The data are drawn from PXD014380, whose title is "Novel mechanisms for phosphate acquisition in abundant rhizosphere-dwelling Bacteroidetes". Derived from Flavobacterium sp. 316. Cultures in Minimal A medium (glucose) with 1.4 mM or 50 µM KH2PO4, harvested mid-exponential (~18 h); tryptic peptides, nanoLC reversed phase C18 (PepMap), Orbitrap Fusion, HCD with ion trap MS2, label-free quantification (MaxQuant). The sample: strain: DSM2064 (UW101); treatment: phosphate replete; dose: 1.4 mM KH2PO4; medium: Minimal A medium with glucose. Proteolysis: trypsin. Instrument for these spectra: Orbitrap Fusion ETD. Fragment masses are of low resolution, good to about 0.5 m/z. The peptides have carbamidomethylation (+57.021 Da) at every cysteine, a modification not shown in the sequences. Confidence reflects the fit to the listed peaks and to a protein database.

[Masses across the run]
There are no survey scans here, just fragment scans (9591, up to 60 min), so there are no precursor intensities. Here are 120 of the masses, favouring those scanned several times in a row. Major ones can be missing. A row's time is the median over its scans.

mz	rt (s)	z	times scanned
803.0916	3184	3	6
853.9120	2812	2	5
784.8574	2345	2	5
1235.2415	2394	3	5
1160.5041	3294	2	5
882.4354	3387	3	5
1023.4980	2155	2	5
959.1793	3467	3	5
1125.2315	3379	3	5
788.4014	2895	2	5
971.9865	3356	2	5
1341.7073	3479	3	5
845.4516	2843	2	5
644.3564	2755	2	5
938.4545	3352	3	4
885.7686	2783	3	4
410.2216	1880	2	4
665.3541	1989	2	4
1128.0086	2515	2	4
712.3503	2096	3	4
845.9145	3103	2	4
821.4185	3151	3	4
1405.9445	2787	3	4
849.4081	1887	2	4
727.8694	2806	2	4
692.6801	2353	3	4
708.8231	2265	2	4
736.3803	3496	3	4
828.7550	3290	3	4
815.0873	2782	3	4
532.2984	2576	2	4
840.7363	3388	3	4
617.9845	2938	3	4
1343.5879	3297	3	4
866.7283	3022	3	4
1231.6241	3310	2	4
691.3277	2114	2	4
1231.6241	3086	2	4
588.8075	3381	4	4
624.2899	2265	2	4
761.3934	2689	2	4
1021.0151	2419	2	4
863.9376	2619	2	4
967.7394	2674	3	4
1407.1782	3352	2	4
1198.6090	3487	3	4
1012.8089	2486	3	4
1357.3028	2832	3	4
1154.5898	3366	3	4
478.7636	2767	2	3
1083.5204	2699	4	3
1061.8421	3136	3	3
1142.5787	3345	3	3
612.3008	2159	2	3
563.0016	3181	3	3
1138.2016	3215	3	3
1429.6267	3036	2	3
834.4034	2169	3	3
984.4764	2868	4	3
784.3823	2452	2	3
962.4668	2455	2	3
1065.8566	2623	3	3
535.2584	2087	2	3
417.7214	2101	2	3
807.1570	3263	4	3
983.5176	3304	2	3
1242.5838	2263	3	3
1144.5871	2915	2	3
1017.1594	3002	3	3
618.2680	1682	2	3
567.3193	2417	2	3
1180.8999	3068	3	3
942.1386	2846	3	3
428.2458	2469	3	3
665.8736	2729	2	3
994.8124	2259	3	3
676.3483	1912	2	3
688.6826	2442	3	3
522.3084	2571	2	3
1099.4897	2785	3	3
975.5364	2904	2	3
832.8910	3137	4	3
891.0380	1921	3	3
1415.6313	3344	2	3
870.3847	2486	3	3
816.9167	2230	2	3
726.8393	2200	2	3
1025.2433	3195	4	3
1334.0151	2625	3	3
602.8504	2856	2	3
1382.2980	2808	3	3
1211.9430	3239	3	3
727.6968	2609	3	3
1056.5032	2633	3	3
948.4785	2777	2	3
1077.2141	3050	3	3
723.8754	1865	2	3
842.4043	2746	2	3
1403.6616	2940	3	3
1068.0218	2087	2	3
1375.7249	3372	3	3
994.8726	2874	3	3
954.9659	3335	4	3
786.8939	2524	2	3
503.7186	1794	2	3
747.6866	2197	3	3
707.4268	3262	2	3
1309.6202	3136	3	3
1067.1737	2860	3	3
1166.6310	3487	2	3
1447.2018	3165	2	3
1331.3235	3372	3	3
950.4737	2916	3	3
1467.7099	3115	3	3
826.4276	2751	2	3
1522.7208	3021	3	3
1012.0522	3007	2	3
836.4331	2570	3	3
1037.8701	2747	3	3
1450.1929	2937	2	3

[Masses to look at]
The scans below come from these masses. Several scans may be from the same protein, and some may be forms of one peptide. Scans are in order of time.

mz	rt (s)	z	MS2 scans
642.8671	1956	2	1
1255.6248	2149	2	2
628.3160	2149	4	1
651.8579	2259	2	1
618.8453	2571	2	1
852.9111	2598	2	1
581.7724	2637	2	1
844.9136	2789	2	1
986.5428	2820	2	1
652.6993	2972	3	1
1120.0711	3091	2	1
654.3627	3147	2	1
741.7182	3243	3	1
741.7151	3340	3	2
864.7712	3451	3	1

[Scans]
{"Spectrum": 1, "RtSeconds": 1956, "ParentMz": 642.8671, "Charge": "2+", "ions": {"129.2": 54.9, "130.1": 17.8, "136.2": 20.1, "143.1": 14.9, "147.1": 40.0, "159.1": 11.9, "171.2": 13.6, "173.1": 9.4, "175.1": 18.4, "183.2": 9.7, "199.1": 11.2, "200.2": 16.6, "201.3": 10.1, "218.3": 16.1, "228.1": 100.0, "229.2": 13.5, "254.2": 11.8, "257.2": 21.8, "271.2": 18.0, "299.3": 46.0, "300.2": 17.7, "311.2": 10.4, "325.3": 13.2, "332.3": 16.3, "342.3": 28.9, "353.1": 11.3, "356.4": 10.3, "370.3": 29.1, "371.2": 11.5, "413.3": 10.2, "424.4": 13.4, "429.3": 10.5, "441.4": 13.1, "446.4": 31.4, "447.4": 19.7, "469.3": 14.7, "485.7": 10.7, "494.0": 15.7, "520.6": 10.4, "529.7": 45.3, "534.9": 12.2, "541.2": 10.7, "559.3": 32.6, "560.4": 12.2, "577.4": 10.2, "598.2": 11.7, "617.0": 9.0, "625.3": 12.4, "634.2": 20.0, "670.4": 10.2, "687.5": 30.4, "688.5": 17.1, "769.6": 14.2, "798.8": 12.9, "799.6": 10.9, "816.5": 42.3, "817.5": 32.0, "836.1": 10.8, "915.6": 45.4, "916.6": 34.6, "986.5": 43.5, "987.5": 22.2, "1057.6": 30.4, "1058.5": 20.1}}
Annotation: 228.1 (b3), 129.2 (y1-H2O), 299.3 (b4), 915.6 (y8), 529.7 (y10(2+)), 986.5 (y9), 816.5 (y7), 147.1 (y1), 559.3 (y5), 446.4 (y4), 687.5 (y6), 1057.6 (y10), 370.3 (b5), 342.3 (a5), 987.5 (y9 isotope), 1058.5 (y10 isotope), 634.2 (precursor-H2O(2+)), 271.2 (a4), 688.5 (y6 isotope), 200.2 (a3 or y2-H2O), 332.3 (y3), 218.3 (y2), 494.0 (y9(2+)), 469.3 (b6), 560.4 (y5 isotope), 598.2 (b7)
Proposed peptide: GGIAAVEKLNNAK
Reliability: very strong, 99%
Not ruled out: none found

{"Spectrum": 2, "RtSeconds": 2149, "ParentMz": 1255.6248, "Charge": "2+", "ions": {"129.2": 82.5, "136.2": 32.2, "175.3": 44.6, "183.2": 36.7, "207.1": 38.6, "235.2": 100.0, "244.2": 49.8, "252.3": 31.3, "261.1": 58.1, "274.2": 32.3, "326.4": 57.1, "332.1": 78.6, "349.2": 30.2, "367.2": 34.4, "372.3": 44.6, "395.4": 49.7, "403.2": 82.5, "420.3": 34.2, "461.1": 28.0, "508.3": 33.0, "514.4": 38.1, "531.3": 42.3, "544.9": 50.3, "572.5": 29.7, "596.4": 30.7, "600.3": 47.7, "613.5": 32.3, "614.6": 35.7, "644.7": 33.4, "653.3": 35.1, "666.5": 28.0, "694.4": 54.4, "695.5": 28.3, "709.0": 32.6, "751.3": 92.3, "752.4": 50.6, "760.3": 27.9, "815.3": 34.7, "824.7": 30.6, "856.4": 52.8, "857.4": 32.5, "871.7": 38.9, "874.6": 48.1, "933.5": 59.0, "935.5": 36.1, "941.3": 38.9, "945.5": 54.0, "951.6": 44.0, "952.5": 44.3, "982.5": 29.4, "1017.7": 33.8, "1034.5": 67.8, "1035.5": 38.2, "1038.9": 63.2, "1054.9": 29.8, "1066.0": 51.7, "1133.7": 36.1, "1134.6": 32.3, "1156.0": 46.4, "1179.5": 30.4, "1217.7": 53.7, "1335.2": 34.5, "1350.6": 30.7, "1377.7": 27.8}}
Annotation: 751.3 (y7), 403.2 (y4), 332.1 (y3), 1034.5 (b10), 261.1 (y2), 694.4 (y6), 752.4 (y7 isotope), 951.6 (y9), 531.3 (y5), 1035.5 (b10 isotope), 1133.7 (b11), 1134.6 (b11 isotope), 136.2 (immonium Y), 1179.5 (y11), 1054.9 (b20(2+)), 572.5 (b5), 695.5 (y6 isotope), 666.5 (b13(2+)), 1377.7 (y13)
Proposed peptide: VTPHHGGQGYVTPIDSIGYQAANK
Reliability: very strong, 99%
Not ruled out: none found

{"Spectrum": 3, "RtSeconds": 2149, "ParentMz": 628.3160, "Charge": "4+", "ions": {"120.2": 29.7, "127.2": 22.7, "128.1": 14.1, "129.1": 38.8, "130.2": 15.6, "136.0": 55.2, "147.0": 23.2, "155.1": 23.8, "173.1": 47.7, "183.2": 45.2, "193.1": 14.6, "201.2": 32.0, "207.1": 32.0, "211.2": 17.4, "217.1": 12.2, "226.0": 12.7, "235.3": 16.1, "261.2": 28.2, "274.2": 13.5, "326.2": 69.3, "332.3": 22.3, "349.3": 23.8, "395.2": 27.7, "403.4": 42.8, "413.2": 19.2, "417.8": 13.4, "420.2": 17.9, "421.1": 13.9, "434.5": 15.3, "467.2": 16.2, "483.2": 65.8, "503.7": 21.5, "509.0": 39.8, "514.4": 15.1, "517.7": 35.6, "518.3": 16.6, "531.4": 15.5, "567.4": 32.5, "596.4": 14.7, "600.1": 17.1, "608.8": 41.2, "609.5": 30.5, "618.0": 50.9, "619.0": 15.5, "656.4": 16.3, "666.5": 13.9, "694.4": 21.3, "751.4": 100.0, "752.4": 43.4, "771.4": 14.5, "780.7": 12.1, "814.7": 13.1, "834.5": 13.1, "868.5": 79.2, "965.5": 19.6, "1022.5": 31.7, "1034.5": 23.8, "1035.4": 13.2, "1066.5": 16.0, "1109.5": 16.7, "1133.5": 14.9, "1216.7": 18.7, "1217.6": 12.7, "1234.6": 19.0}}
Same neutral mass as scan 2, at another charge and at about the same time. The peaks in common include scan 2's b11, b13(2+), y2, y3, y4, y5, y6 and y7.
Annotation: 751.4 (y7), 136.0 (immonium Y), 618.0 (b12(2+)), 173.1 (a2), 183.2 (b2-H2O), 752.4 (y7 isotope), 403.4 (y4), 608.8 (b12-H2O(2+)), 129.1 (y1-H2O), 517.7 (b10(2+)), 567.4 (b11(2+)), 201.2 (b2), 261.2 (y2), 1034.5 (b10), 147.0 (y1), 332.3 (y3), 694.4 (y6), 1234.6 (b12), 1216.7 (b12-H2O), 1066.5 (y10), 531.4 (y5), 1133.5 (b11), 666.5 (b13(2+)), 1035.4 (b10 isotope), 1217.6 (b12-H2O isotope), 780.7 (b15(2+))
Proposed peptide: VTPHHGGQGYVTPIDSIGYQAANK
Reliability: very strong, 99%
Not ruled out: none found

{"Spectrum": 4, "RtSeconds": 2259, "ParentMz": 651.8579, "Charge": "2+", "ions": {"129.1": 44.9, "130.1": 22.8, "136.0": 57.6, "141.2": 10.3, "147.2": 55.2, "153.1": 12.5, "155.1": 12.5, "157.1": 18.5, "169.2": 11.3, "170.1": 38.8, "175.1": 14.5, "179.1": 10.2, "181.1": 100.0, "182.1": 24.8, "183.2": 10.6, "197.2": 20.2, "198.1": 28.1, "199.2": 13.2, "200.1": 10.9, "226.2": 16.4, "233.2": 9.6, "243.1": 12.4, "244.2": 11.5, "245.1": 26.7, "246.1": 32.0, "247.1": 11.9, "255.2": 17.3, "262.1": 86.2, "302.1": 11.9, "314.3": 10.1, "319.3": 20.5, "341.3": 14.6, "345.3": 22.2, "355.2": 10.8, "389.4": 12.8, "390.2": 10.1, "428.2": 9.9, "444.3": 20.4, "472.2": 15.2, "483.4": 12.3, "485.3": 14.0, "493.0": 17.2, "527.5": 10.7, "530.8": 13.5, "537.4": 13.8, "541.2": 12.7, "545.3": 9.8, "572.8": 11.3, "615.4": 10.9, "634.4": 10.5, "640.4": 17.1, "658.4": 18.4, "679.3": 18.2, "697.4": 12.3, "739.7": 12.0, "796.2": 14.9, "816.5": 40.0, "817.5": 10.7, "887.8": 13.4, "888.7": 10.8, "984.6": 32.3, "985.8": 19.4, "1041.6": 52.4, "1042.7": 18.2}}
Annotation: 262.1 (b2), 147.2 (y1), 1041.6 (y11), 129.1 (y1-H2O), 816.5 (y8), 984.6 (y10), 246.1 (y2), 245.1 (b2-NH3), 345.3 (y3), 319.3 (b3), 444.3 (y4), 985.8 (y10 isotope), 658.4 (y6), 1042.7 (y11 isotope), 493.0 (y10(2+)), 640.4 (y6-H2O), 302.1 (b3-NH3), 817.5 (y8 isotope)
Proposed peptide: NM[+15.9949]GPAGTTLVVVK
Reliability: very strong, 99%
Not ruled out: none found

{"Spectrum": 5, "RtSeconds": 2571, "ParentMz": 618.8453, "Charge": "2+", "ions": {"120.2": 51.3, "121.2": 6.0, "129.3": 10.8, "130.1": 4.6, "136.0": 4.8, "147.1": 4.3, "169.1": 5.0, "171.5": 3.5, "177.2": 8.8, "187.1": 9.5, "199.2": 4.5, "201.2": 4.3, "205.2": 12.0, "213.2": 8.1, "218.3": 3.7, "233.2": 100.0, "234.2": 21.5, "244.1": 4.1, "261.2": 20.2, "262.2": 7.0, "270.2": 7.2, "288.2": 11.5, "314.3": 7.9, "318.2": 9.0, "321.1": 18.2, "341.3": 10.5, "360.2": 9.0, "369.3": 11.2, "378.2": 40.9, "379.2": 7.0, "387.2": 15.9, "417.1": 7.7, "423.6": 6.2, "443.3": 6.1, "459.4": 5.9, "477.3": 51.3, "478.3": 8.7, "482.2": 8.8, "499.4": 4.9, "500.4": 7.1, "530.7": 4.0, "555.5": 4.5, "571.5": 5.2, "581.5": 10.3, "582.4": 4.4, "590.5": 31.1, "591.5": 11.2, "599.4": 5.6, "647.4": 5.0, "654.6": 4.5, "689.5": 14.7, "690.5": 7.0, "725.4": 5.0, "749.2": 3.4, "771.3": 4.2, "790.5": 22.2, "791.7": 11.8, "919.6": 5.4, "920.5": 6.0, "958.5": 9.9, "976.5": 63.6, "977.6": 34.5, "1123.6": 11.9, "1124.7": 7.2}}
Annotation: 233.2 (a2), 976.5 (y10), 120.2 (immonium F), 977.6 (y10 isotope), 590.5 (y6), 790.5 (y8), 234.2 (y2), 261.2 (b2), 689.5 (y7), 1123.6 (y11), 791.7 (y8 isotope), 591.5 (y6 isotope), 958.5 (y10-H2O), 318.2 (b3), 1124.7 (y11 isotope), 690.5 (y7 isotope), 919.6 (y9), 647.4 (b6), 147.1 (y1)
Proposed peptide: LFGETVVVASSK
Reliability: very strong, 99%
Not ruled out: none found

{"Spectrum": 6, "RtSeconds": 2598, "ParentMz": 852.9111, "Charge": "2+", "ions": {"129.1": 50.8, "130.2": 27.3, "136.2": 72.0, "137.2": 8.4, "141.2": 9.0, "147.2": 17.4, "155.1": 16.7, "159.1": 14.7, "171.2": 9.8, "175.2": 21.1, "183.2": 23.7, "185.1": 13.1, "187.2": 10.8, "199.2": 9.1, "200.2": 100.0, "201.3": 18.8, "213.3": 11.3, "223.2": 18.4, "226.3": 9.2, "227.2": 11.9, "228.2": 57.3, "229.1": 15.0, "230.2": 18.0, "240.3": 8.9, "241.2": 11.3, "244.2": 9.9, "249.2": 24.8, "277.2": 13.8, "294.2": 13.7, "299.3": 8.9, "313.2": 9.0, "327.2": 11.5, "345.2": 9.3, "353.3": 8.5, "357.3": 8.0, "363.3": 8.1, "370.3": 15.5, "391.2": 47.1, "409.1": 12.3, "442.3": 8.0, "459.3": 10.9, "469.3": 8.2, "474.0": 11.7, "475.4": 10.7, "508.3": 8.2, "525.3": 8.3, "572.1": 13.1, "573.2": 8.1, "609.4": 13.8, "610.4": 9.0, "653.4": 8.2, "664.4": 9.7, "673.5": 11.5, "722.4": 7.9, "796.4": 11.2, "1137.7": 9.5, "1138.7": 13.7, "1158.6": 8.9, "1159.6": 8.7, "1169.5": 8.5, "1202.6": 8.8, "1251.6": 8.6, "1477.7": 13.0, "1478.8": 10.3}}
Annotation: 200.2 (a2), 136.2 (immonium Y), 228.2 (b2), 129.1 (y1-H2O), 391.2 (b3), 147.2 (y1), 277.2 (y2-NH3), 294.2 (y2), 572.1 (y4), 1477.7 (y13), 409.1 (y3), 673.5 (y5), 1478.8 (y13 isotope), 363.3 (a3)
Proposed peptide: NIYIAGDTALTYDM[+15.9949]K
Reliability: very strong, 99%
Not ruled out: none found

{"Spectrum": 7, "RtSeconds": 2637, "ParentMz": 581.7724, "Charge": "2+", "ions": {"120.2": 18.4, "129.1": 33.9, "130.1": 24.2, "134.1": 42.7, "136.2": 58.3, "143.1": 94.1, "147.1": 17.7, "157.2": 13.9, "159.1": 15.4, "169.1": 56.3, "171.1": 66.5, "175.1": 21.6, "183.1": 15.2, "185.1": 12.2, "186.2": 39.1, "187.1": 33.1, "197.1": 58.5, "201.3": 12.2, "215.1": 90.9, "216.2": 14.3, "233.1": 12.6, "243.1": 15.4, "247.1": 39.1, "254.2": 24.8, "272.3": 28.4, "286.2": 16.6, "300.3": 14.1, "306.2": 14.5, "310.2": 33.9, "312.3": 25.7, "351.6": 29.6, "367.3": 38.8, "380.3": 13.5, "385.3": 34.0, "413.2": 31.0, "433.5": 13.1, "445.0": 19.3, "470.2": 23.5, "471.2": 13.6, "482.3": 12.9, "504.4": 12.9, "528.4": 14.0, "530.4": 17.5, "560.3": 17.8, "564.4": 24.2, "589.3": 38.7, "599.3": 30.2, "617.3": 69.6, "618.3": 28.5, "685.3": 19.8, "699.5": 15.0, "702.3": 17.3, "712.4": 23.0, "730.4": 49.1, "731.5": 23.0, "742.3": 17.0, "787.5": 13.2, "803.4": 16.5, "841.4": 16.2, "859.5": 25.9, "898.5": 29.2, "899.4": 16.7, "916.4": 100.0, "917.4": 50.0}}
Annotation: 916.4 (b9), 617.3 (b6), 917.4 (b9 isotope), 730.4 (b7), 134.1 (y1), 247.1 (y2), 413.2 (b4), 599.3 (b6-H2O), 898.5 (b9-H2O), 618.3 (b6 isotope), 859.5 (b8), 312.3 (b3), 470.2 (b5), 731.5 (b7 isotope), 712.4 (b7-H2O), 175.1 (b2), 120.2 (immonium F), 147.1 (a2), 899.4 (b9-H2O isotope), 841.4 (b8-H2O), 157.2 (b2-H2O)
Proposed peptide: SSHTGFLEGLD
Reliability: very strong, 99%
Not ruled out: none found

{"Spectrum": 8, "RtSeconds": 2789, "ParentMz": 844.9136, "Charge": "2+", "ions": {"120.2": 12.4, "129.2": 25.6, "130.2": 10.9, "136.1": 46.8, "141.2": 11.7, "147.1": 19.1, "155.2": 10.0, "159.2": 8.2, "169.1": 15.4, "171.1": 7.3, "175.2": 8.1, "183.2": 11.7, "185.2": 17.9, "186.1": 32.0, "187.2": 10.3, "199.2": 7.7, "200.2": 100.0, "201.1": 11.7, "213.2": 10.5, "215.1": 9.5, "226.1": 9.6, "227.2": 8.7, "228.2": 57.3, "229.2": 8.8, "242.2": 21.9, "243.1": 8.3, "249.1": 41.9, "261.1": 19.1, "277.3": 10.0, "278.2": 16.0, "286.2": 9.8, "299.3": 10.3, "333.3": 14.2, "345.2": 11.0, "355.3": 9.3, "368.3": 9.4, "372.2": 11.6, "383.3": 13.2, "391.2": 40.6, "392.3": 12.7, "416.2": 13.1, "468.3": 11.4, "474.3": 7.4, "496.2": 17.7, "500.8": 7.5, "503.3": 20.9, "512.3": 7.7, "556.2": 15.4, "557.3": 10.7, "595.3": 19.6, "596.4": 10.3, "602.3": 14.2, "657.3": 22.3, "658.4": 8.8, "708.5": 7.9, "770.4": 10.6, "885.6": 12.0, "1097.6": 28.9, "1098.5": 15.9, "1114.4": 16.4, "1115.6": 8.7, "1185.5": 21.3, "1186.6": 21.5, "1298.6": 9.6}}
Relative to scan 6, this peptide measures about 16.00 Da lighter. The peaks in common include that scan's b2, b3 and y1. Moved by the same mass: scan 6's y2 to 278.2, y4 to 556.2, y5 to 657.3.
Annotation: 200.2 (a2), 228.2 (b2), 136.1 (immonium Y), 391.2 (b3), 657.3 (y5), 1185.5 (y11), 261.1 (y2-NH3), 147.1 (y1), 1114.4 (y10), 278.2 (y2), 556.2 (y4), 392.3 (b3 isotope), 770.4 (y6), 1298.6 (y12), 658.4 (y5 isotope)
Proposed peptide: NIYIAGDTALTYDMK
Reliability: very strong, 99%
Not ruled out: none found

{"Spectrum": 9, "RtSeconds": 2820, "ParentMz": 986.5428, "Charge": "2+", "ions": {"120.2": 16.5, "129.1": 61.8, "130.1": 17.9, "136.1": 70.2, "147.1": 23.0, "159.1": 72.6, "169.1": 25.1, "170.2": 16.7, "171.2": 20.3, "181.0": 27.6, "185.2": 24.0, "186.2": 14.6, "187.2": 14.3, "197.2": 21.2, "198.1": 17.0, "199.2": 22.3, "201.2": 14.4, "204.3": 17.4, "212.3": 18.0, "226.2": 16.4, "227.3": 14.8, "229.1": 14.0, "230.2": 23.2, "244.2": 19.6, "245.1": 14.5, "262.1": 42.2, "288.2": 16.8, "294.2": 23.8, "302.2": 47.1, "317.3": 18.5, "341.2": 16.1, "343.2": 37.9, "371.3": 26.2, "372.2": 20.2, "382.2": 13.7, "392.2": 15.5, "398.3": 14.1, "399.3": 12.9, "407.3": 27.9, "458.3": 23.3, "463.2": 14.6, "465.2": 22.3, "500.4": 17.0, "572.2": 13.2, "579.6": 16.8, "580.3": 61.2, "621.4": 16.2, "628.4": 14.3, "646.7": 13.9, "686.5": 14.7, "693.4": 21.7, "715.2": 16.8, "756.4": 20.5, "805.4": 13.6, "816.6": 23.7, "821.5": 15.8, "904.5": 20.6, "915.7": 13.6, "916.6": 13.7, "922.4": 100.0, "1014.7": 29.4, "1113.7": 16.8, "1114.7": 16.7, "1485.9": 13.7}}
Against scan 4, this peptide measures about 669.37 Da heavier. Recurring here: that scan's b2 and y1. Moved by the same mass: scan 4's y2 to 915.7 (y8 here), y3 to 1014.7 (y9 here), y4 to 1113.7 (y10 here), y8 to 1485.9 (y14 here).
Annotation: 129.1 (y1-H2O), 302.2 (b3-NH3), 262.1 (b2), 1014.7 (y9), 816.6 (y7), 147.1 (y1), 244.2 (b2-H2O), 317.3 (y3), 204.3 (y2), 715.2 (y13(2+)), 1113.7 (y10), 628.4 (b7-NH3), 398.3 (b4-H2O), 1485.9 (y14), 915.7 (y8)
Proposed peptide: NM[+15.9949]GPAGTTLVVVKEEILGK
Reliability: very strong, 99%
Not ruled out: none found

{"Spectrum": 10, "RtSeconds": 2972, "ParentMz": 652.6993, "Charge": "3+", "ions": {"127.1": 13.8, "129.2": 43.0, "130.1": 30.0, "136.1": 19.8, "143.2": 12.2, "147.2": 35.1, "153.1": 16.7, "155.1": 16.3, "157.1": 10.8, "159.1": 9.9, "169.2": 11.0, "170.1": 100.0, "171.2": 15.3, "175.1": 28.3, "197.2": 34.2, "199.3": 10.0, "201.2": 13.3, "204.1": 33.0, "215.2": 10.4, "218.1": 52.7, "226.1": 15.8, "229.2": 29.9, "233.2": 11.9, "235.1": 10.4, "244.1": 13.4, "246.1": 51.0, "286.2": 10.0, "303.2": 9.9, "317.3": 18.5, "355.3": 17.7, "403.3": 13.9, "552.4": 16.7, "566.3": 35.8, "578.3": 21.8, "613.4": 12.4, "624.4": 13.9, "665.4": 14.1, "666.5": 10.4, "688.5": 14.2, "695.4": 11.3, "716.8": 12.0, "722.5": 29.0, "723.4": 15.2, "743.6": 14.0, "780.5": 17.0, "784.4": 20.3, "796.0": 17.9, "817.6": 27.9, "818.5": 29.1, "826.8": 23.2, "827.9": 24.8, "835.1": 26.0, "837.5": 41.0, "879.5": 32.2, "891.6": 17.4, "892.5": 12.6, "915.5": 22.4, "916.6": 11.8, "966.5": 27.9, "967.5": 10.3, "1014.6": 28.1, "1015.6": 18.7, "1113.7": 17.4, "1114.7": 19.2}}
Against scan 9, this peptide measures about 15.99 Da lighter. Recurring here: that scan's y1, y2, y3, y8, y9 and y10. Moved by the same mass: that scan's b2 to 246.1.
Annotation: 218.1 (a2), 246.1 (b2), 147.2 (y1), 204.1 (y2), 1014.6 (y9), 915.5 (y8), 1015.6 (y9 isotope), 317.3 (y3), 1113.7 (y10), 688.5 (y6), 743.6 (y14(2+)), 916.6 (y8 isotope), 303.2 (b3), 159.1 (y3(2+))
Proposed peptide: NMGPAGTTLVVVKEEILGK
Reliability: very strong, 99%
Not ruled out: none found

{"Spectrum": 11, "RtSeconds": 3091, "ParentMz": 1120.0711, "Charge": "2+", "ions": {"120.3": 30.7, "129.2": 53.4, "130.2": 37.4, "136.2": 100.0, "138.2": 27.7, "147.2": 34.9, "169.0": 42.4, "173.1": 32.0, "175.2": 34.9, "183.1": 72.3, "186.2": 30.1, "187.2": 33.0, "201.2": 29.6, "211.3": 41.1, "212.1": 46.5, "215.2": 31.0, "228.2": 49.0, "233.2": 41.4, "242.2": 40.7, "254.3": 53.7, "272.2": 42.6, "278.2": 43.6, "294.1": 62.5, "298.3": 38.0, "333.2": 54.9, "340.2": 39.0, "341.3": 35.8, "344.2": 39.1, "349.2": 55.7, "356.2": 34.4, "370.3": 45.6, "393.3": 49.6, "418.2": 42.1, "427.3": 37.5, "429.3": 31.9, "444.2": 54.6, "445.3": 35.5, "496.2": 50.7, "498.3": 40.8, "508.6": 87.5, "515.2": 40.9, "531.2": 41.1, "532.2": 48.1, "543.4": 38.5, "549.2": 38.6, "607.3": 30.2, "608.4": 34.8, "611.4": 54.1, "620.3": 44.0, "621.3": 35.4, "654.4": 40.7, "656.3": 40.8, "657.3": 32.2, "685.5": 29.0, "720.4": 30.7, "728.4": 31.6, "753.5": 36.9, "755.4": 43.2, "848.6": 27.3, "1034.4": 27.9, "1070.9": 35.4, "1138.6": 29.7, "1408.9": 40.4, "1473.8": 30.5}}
Annotation: 136.2 (immonium Y), 294.1 (y2), 254.3 (b3-H2O), 129.2 (y1-H2O), 393.3 (y3), 620.3 (b6), 272.2 (b3), 549.2 (b5), 147.2 (y1), 720.4 (y6), 607.3 (y5)
Proposed peptide: ASIYNAM[+15.9949]PIESVQVLVDVM[+15.9949]K
Reliability: strong, 90%
Not ruled out: none found

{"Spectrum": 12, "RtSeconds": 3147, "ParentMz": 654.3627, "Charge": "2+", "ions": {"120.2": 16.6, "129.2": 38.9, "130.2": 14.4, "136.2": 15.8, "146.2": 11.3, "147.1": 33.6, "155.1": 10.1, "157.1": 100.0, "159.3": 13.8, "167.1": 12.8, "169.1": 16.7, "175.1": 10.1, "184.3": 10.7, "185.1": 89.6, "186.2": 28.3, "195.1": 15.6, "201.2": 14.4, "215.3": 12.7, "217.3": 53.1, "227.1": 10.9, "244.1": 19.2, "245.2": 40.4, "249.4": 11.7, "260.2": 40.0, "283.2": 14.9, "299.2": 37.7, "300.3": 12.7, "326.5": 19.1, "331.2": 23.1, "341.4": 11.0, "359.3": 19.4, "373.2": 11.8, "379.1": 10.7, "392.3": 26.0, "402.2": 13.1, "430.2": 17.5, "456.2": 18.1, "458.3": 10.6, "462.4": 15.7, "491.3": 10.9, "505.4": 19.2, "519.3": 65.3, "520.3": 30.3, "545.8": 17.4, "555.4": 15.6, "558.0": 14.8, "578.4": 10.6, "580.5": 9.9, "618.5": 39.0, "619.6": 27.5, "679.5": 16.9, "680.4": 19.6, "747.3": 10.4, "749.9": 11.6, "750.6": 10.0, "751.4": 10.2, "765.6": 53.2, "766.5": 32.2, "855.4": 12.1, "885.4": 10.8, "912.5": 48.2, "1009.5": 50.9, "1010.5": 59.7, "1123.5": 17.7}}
Annotation: 157.1 (a2), 185.1 (b2), 519.3 (y5), 765.6 (y7), 1009.5 (y9), 912.5 (y8), 260.2 (y2), 618.5 (y6), 299.2 (b3), 147.1 (y1), 766.5 (y7 isotope), 520.3 (y5 isotope), 331.2 (y3), 505.4 (y9(2+)), 1123.5 (y10), 120.2 (immonium F), 462.4 (y4), 167.1 (b2-H2O)
Proposed peptide: LANPFFVGMAIK
Reliability: very strong, 99%
Not ruled out: none found

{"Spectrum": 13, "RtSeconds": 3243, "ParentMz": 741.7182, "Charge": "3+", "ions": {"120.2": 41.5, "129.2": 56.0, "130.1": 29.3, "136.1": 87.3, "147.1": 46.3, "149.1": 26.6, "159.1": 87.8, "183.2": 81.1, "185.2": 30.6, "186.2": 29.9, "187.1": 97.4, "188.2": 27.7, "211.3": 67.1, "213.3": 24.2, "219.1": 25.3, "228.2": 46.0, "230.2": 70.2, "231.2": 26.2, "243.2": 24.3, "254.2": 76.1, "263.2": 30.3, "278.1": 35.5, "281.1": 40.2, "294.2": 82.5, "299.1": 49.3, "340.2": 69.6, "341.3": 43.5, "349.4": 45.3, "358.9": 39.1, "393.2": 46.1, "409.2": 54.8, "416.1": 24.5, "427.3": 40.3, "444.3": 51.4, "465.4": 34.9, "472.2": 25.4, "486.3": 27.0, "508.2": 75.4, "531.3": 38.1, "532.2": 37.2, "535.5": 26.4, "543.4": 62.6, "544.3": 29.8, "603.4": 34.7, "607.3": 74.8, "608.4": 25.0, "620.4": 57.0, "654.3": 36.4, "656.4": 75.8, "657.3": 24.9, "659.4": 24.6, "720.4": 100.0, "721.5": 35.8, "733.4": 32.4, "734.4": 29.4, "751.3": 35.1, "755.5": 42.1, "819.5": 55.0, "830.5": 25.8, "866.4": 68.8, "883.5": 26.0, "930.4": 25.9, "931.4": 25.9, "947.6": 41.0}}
Against scan 11, the neutral mass is about 15.99 Da lighter. Recurring here: scan 11's b6, y1, y2, y3, y5 and y6.
Annotation: 720.4 (y6), 159.1 (b2), 136.1 (immonium Y), 294.2 (y2), 508.2 (y4), 607.3 (y5), 620.4 (b6), 819.5 (y7), 147.1 (y1), 393.2 (y3), 947.6 (y8), 531.3 (b5-H2O), 721.5 (y6 isotope), 751.3 (b7), 733.4 (b7-H2O), 930.4 (y8-NH3), 830.5 (b8-H2O), 608.4 (y5 isotope)
Proposed peptide: ASIYNAMPIESVQVLVDVM[+15.9949]K
Reliability: very strong, 99%
Not ruled out: none found

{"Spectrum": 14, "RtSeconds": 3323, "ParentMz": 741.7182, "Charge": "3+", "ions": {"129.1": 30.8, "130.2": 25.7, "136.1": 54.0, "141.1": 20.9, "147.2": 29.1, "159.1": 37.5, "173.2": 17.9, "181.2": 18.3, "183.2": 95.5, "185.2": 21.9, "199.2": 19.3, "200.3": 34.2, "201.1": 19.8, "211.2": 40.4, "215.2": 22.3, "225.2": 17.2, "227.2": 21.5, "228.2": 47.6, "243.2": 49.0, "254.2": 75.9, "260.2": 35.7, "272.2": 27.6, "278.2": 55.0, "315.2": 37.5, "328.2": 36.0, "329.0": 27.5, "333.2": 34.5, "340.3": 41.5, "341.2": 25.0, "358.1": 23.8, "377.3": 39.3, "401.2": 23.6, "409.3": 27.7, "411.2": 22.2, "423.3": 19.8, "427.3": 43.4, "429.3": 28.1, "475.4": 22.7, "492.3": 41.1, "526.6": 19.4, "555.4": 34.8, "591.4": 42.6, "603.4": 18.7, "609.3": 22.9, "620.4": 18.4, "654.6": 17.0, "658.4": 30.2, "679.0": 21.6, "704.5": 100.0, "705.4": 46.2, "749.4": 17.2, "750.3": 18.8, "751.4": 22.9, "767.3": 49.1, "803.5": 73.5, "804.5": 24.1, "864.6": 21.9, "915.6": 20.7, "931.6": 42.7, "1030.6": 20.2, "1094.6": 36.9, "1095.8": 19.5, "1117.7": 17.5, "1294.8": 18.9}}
The same precursor as scan 13. A modification may sit on another residue here, which would move the fragments between the two sites. Shared peaks include that scan's b2, b6 and y1.
Annotation: 704.5 (y6), 254.2 (b3-H2O), 803.5 (y7), 278.2 (y2), 136.1 (immonium Y), 767.3 (b7), 705.4 (y6 isotope), 931.6 (y8), 591.4 (y5), 492.3 (y4), 377.3 (y3), 159.1 (b2), 260.2 (y2-H2O), 129.1 (y1-H2O), 147.2 (y1), 272.2 (b3), 804.5 (y7 isotope), 751.4 (b14-H2O(2+)), 864.6 (b8), 141.1 (b2-H2O), 1030.6 (y9), 750.3 (b7-NH3), 603.4 (b6-NH3), 620.4 (b6), 1117.7 (y10), 749.4 (b7-H2O)
Proposed peptide: ASIYNAM[+15.9949]PIESVQVLVDVMK
Reliability: very strong, 99%
Not ruled out: none found

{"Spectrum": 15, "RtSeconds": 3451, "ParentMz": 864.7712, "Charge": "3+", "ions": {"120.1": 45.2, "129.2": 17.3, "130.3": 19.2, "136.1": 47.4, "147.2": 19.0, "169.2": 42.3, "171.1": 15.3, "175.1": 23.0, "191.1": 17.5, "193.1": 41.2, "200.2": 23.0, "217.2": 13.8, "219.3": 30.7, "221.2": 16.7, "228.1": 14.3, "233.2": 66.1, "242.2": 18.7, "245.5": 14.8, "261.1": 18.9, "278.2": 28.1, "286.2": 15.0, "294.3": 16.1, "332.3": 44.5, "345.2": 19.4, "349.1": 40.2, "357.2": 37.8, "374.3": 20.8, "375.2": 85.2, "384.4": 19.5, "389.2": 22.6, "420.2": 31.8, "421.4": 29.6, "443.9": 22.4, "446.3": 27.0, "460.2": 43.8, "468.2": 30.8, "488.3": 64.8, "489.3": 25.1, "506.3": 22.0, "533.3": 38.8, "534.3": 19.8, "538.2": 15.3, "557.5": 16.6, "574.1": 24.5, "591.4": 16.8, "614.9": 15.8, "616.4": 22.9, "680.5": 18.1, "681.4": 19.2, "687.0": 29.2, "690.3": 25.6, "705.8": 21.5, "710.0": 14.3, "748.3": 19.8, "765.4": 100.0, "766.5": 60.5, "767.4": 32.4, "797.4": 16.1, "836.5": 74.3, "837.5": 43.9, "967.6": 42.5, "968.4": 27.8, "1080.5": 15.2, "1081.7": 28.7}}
Annotation: 765.4 (y6), 836.5 (y7), 488.3 (y4-NH3), 766.5 (y6 isotope), 136.1 (immonium Y), 120.1 (immonium F), 837.5 (y7 isotope), 967.6 (y8), 193.1 (a2), 349.1 (b3), 533.3 (b5), 420.2 (b4), 278.2 (y2), 968.4 (y8 isotope), 489.3 (y4-NH3 isotope), 374.3 (y3-NH3), 147.2 (y1), 261.1 (y2-NH3), 680.5 (b6), 129.2 (y1-H2O), 221.2 (b2), 1080.5 (y9)
Proposed peptide: GYQALFLQGGASTAFLMAPYNLMK
Reliability: strong, 90%
Not ruled out: none found

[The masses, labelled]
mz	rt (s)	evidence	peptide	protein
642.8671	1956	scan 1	GGIAAVEKLNNAK	serC
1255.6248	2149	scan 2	VTPHHGGQGYVTPIDSIGYQAANK	Acetylornithine deacetylase/Succinyl-diaminopimelate desuccinylase (A0A1G5B7J1)
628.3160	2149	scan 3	VTPHHGGQGYVTPIDSIGYQAANK	Acetylornithine deacetylase/Succinyl-diaminopimelate desuccinylase (A0A1G5B7J1)
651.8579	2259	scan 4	NM[+15.9949]GPAGTTLVVVK	serC
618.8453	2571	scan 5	LFGETVVVASSK	serC
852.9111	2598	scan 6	NIYIAGDTALTYDM[+15.9949]K	UPF0173 metal-dependent hydrolase SAMN02927916_1956 (A0ABY0LMW0)
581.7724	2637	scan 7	SSHTGFLEGLD	a variant or close relative of Beta-xylanase (A0A444VS20)
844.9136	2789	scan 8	NIYIAGDTALTYDMK	UPF0173 metal-dependent hydrolase SAMN02927916_1956 (A0ABY0LMW0)
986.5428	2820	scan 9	NM[+15.9949]GPAGTTLVVVKEEILGK	serC
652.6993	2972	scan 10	NMGPAGTTLVVVKEEILGK	serC
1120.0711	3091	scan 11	ASIYNAM[+15.9949]PIESVQVLVDVM[+15.9949]K	serC
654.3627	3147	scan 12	LANPFFVGMAIK	Beta-xylanase (A0A444VS20)
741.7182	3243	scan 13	ASIYNAMPIESVQVLVDVM[+15.9949]K	serC
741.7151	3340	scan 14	ASIYNAM[+15.9949]PIESVQVLVDVMK	serC
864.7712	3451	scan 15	GYQALFLQGGASTAFLMAPYNLMK	serC

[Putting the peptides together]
- Scans 1, 4, 5, 9, 10, 11, 13, 14 and 15: 6 peptides of Phosphoserine aminotransferase (serC, A0A444VUA8, Flavobacterium anhuiense). These scans cover residues 66-89, 112-123, 194-212, 255-267 and 331-350 of its 356 residues.
- Scans 7 and 12: 2 peptides of Beta-xylanase (NU08_4555, A0A444VS20, Flavobacterium anhuiense) or of its close relatives.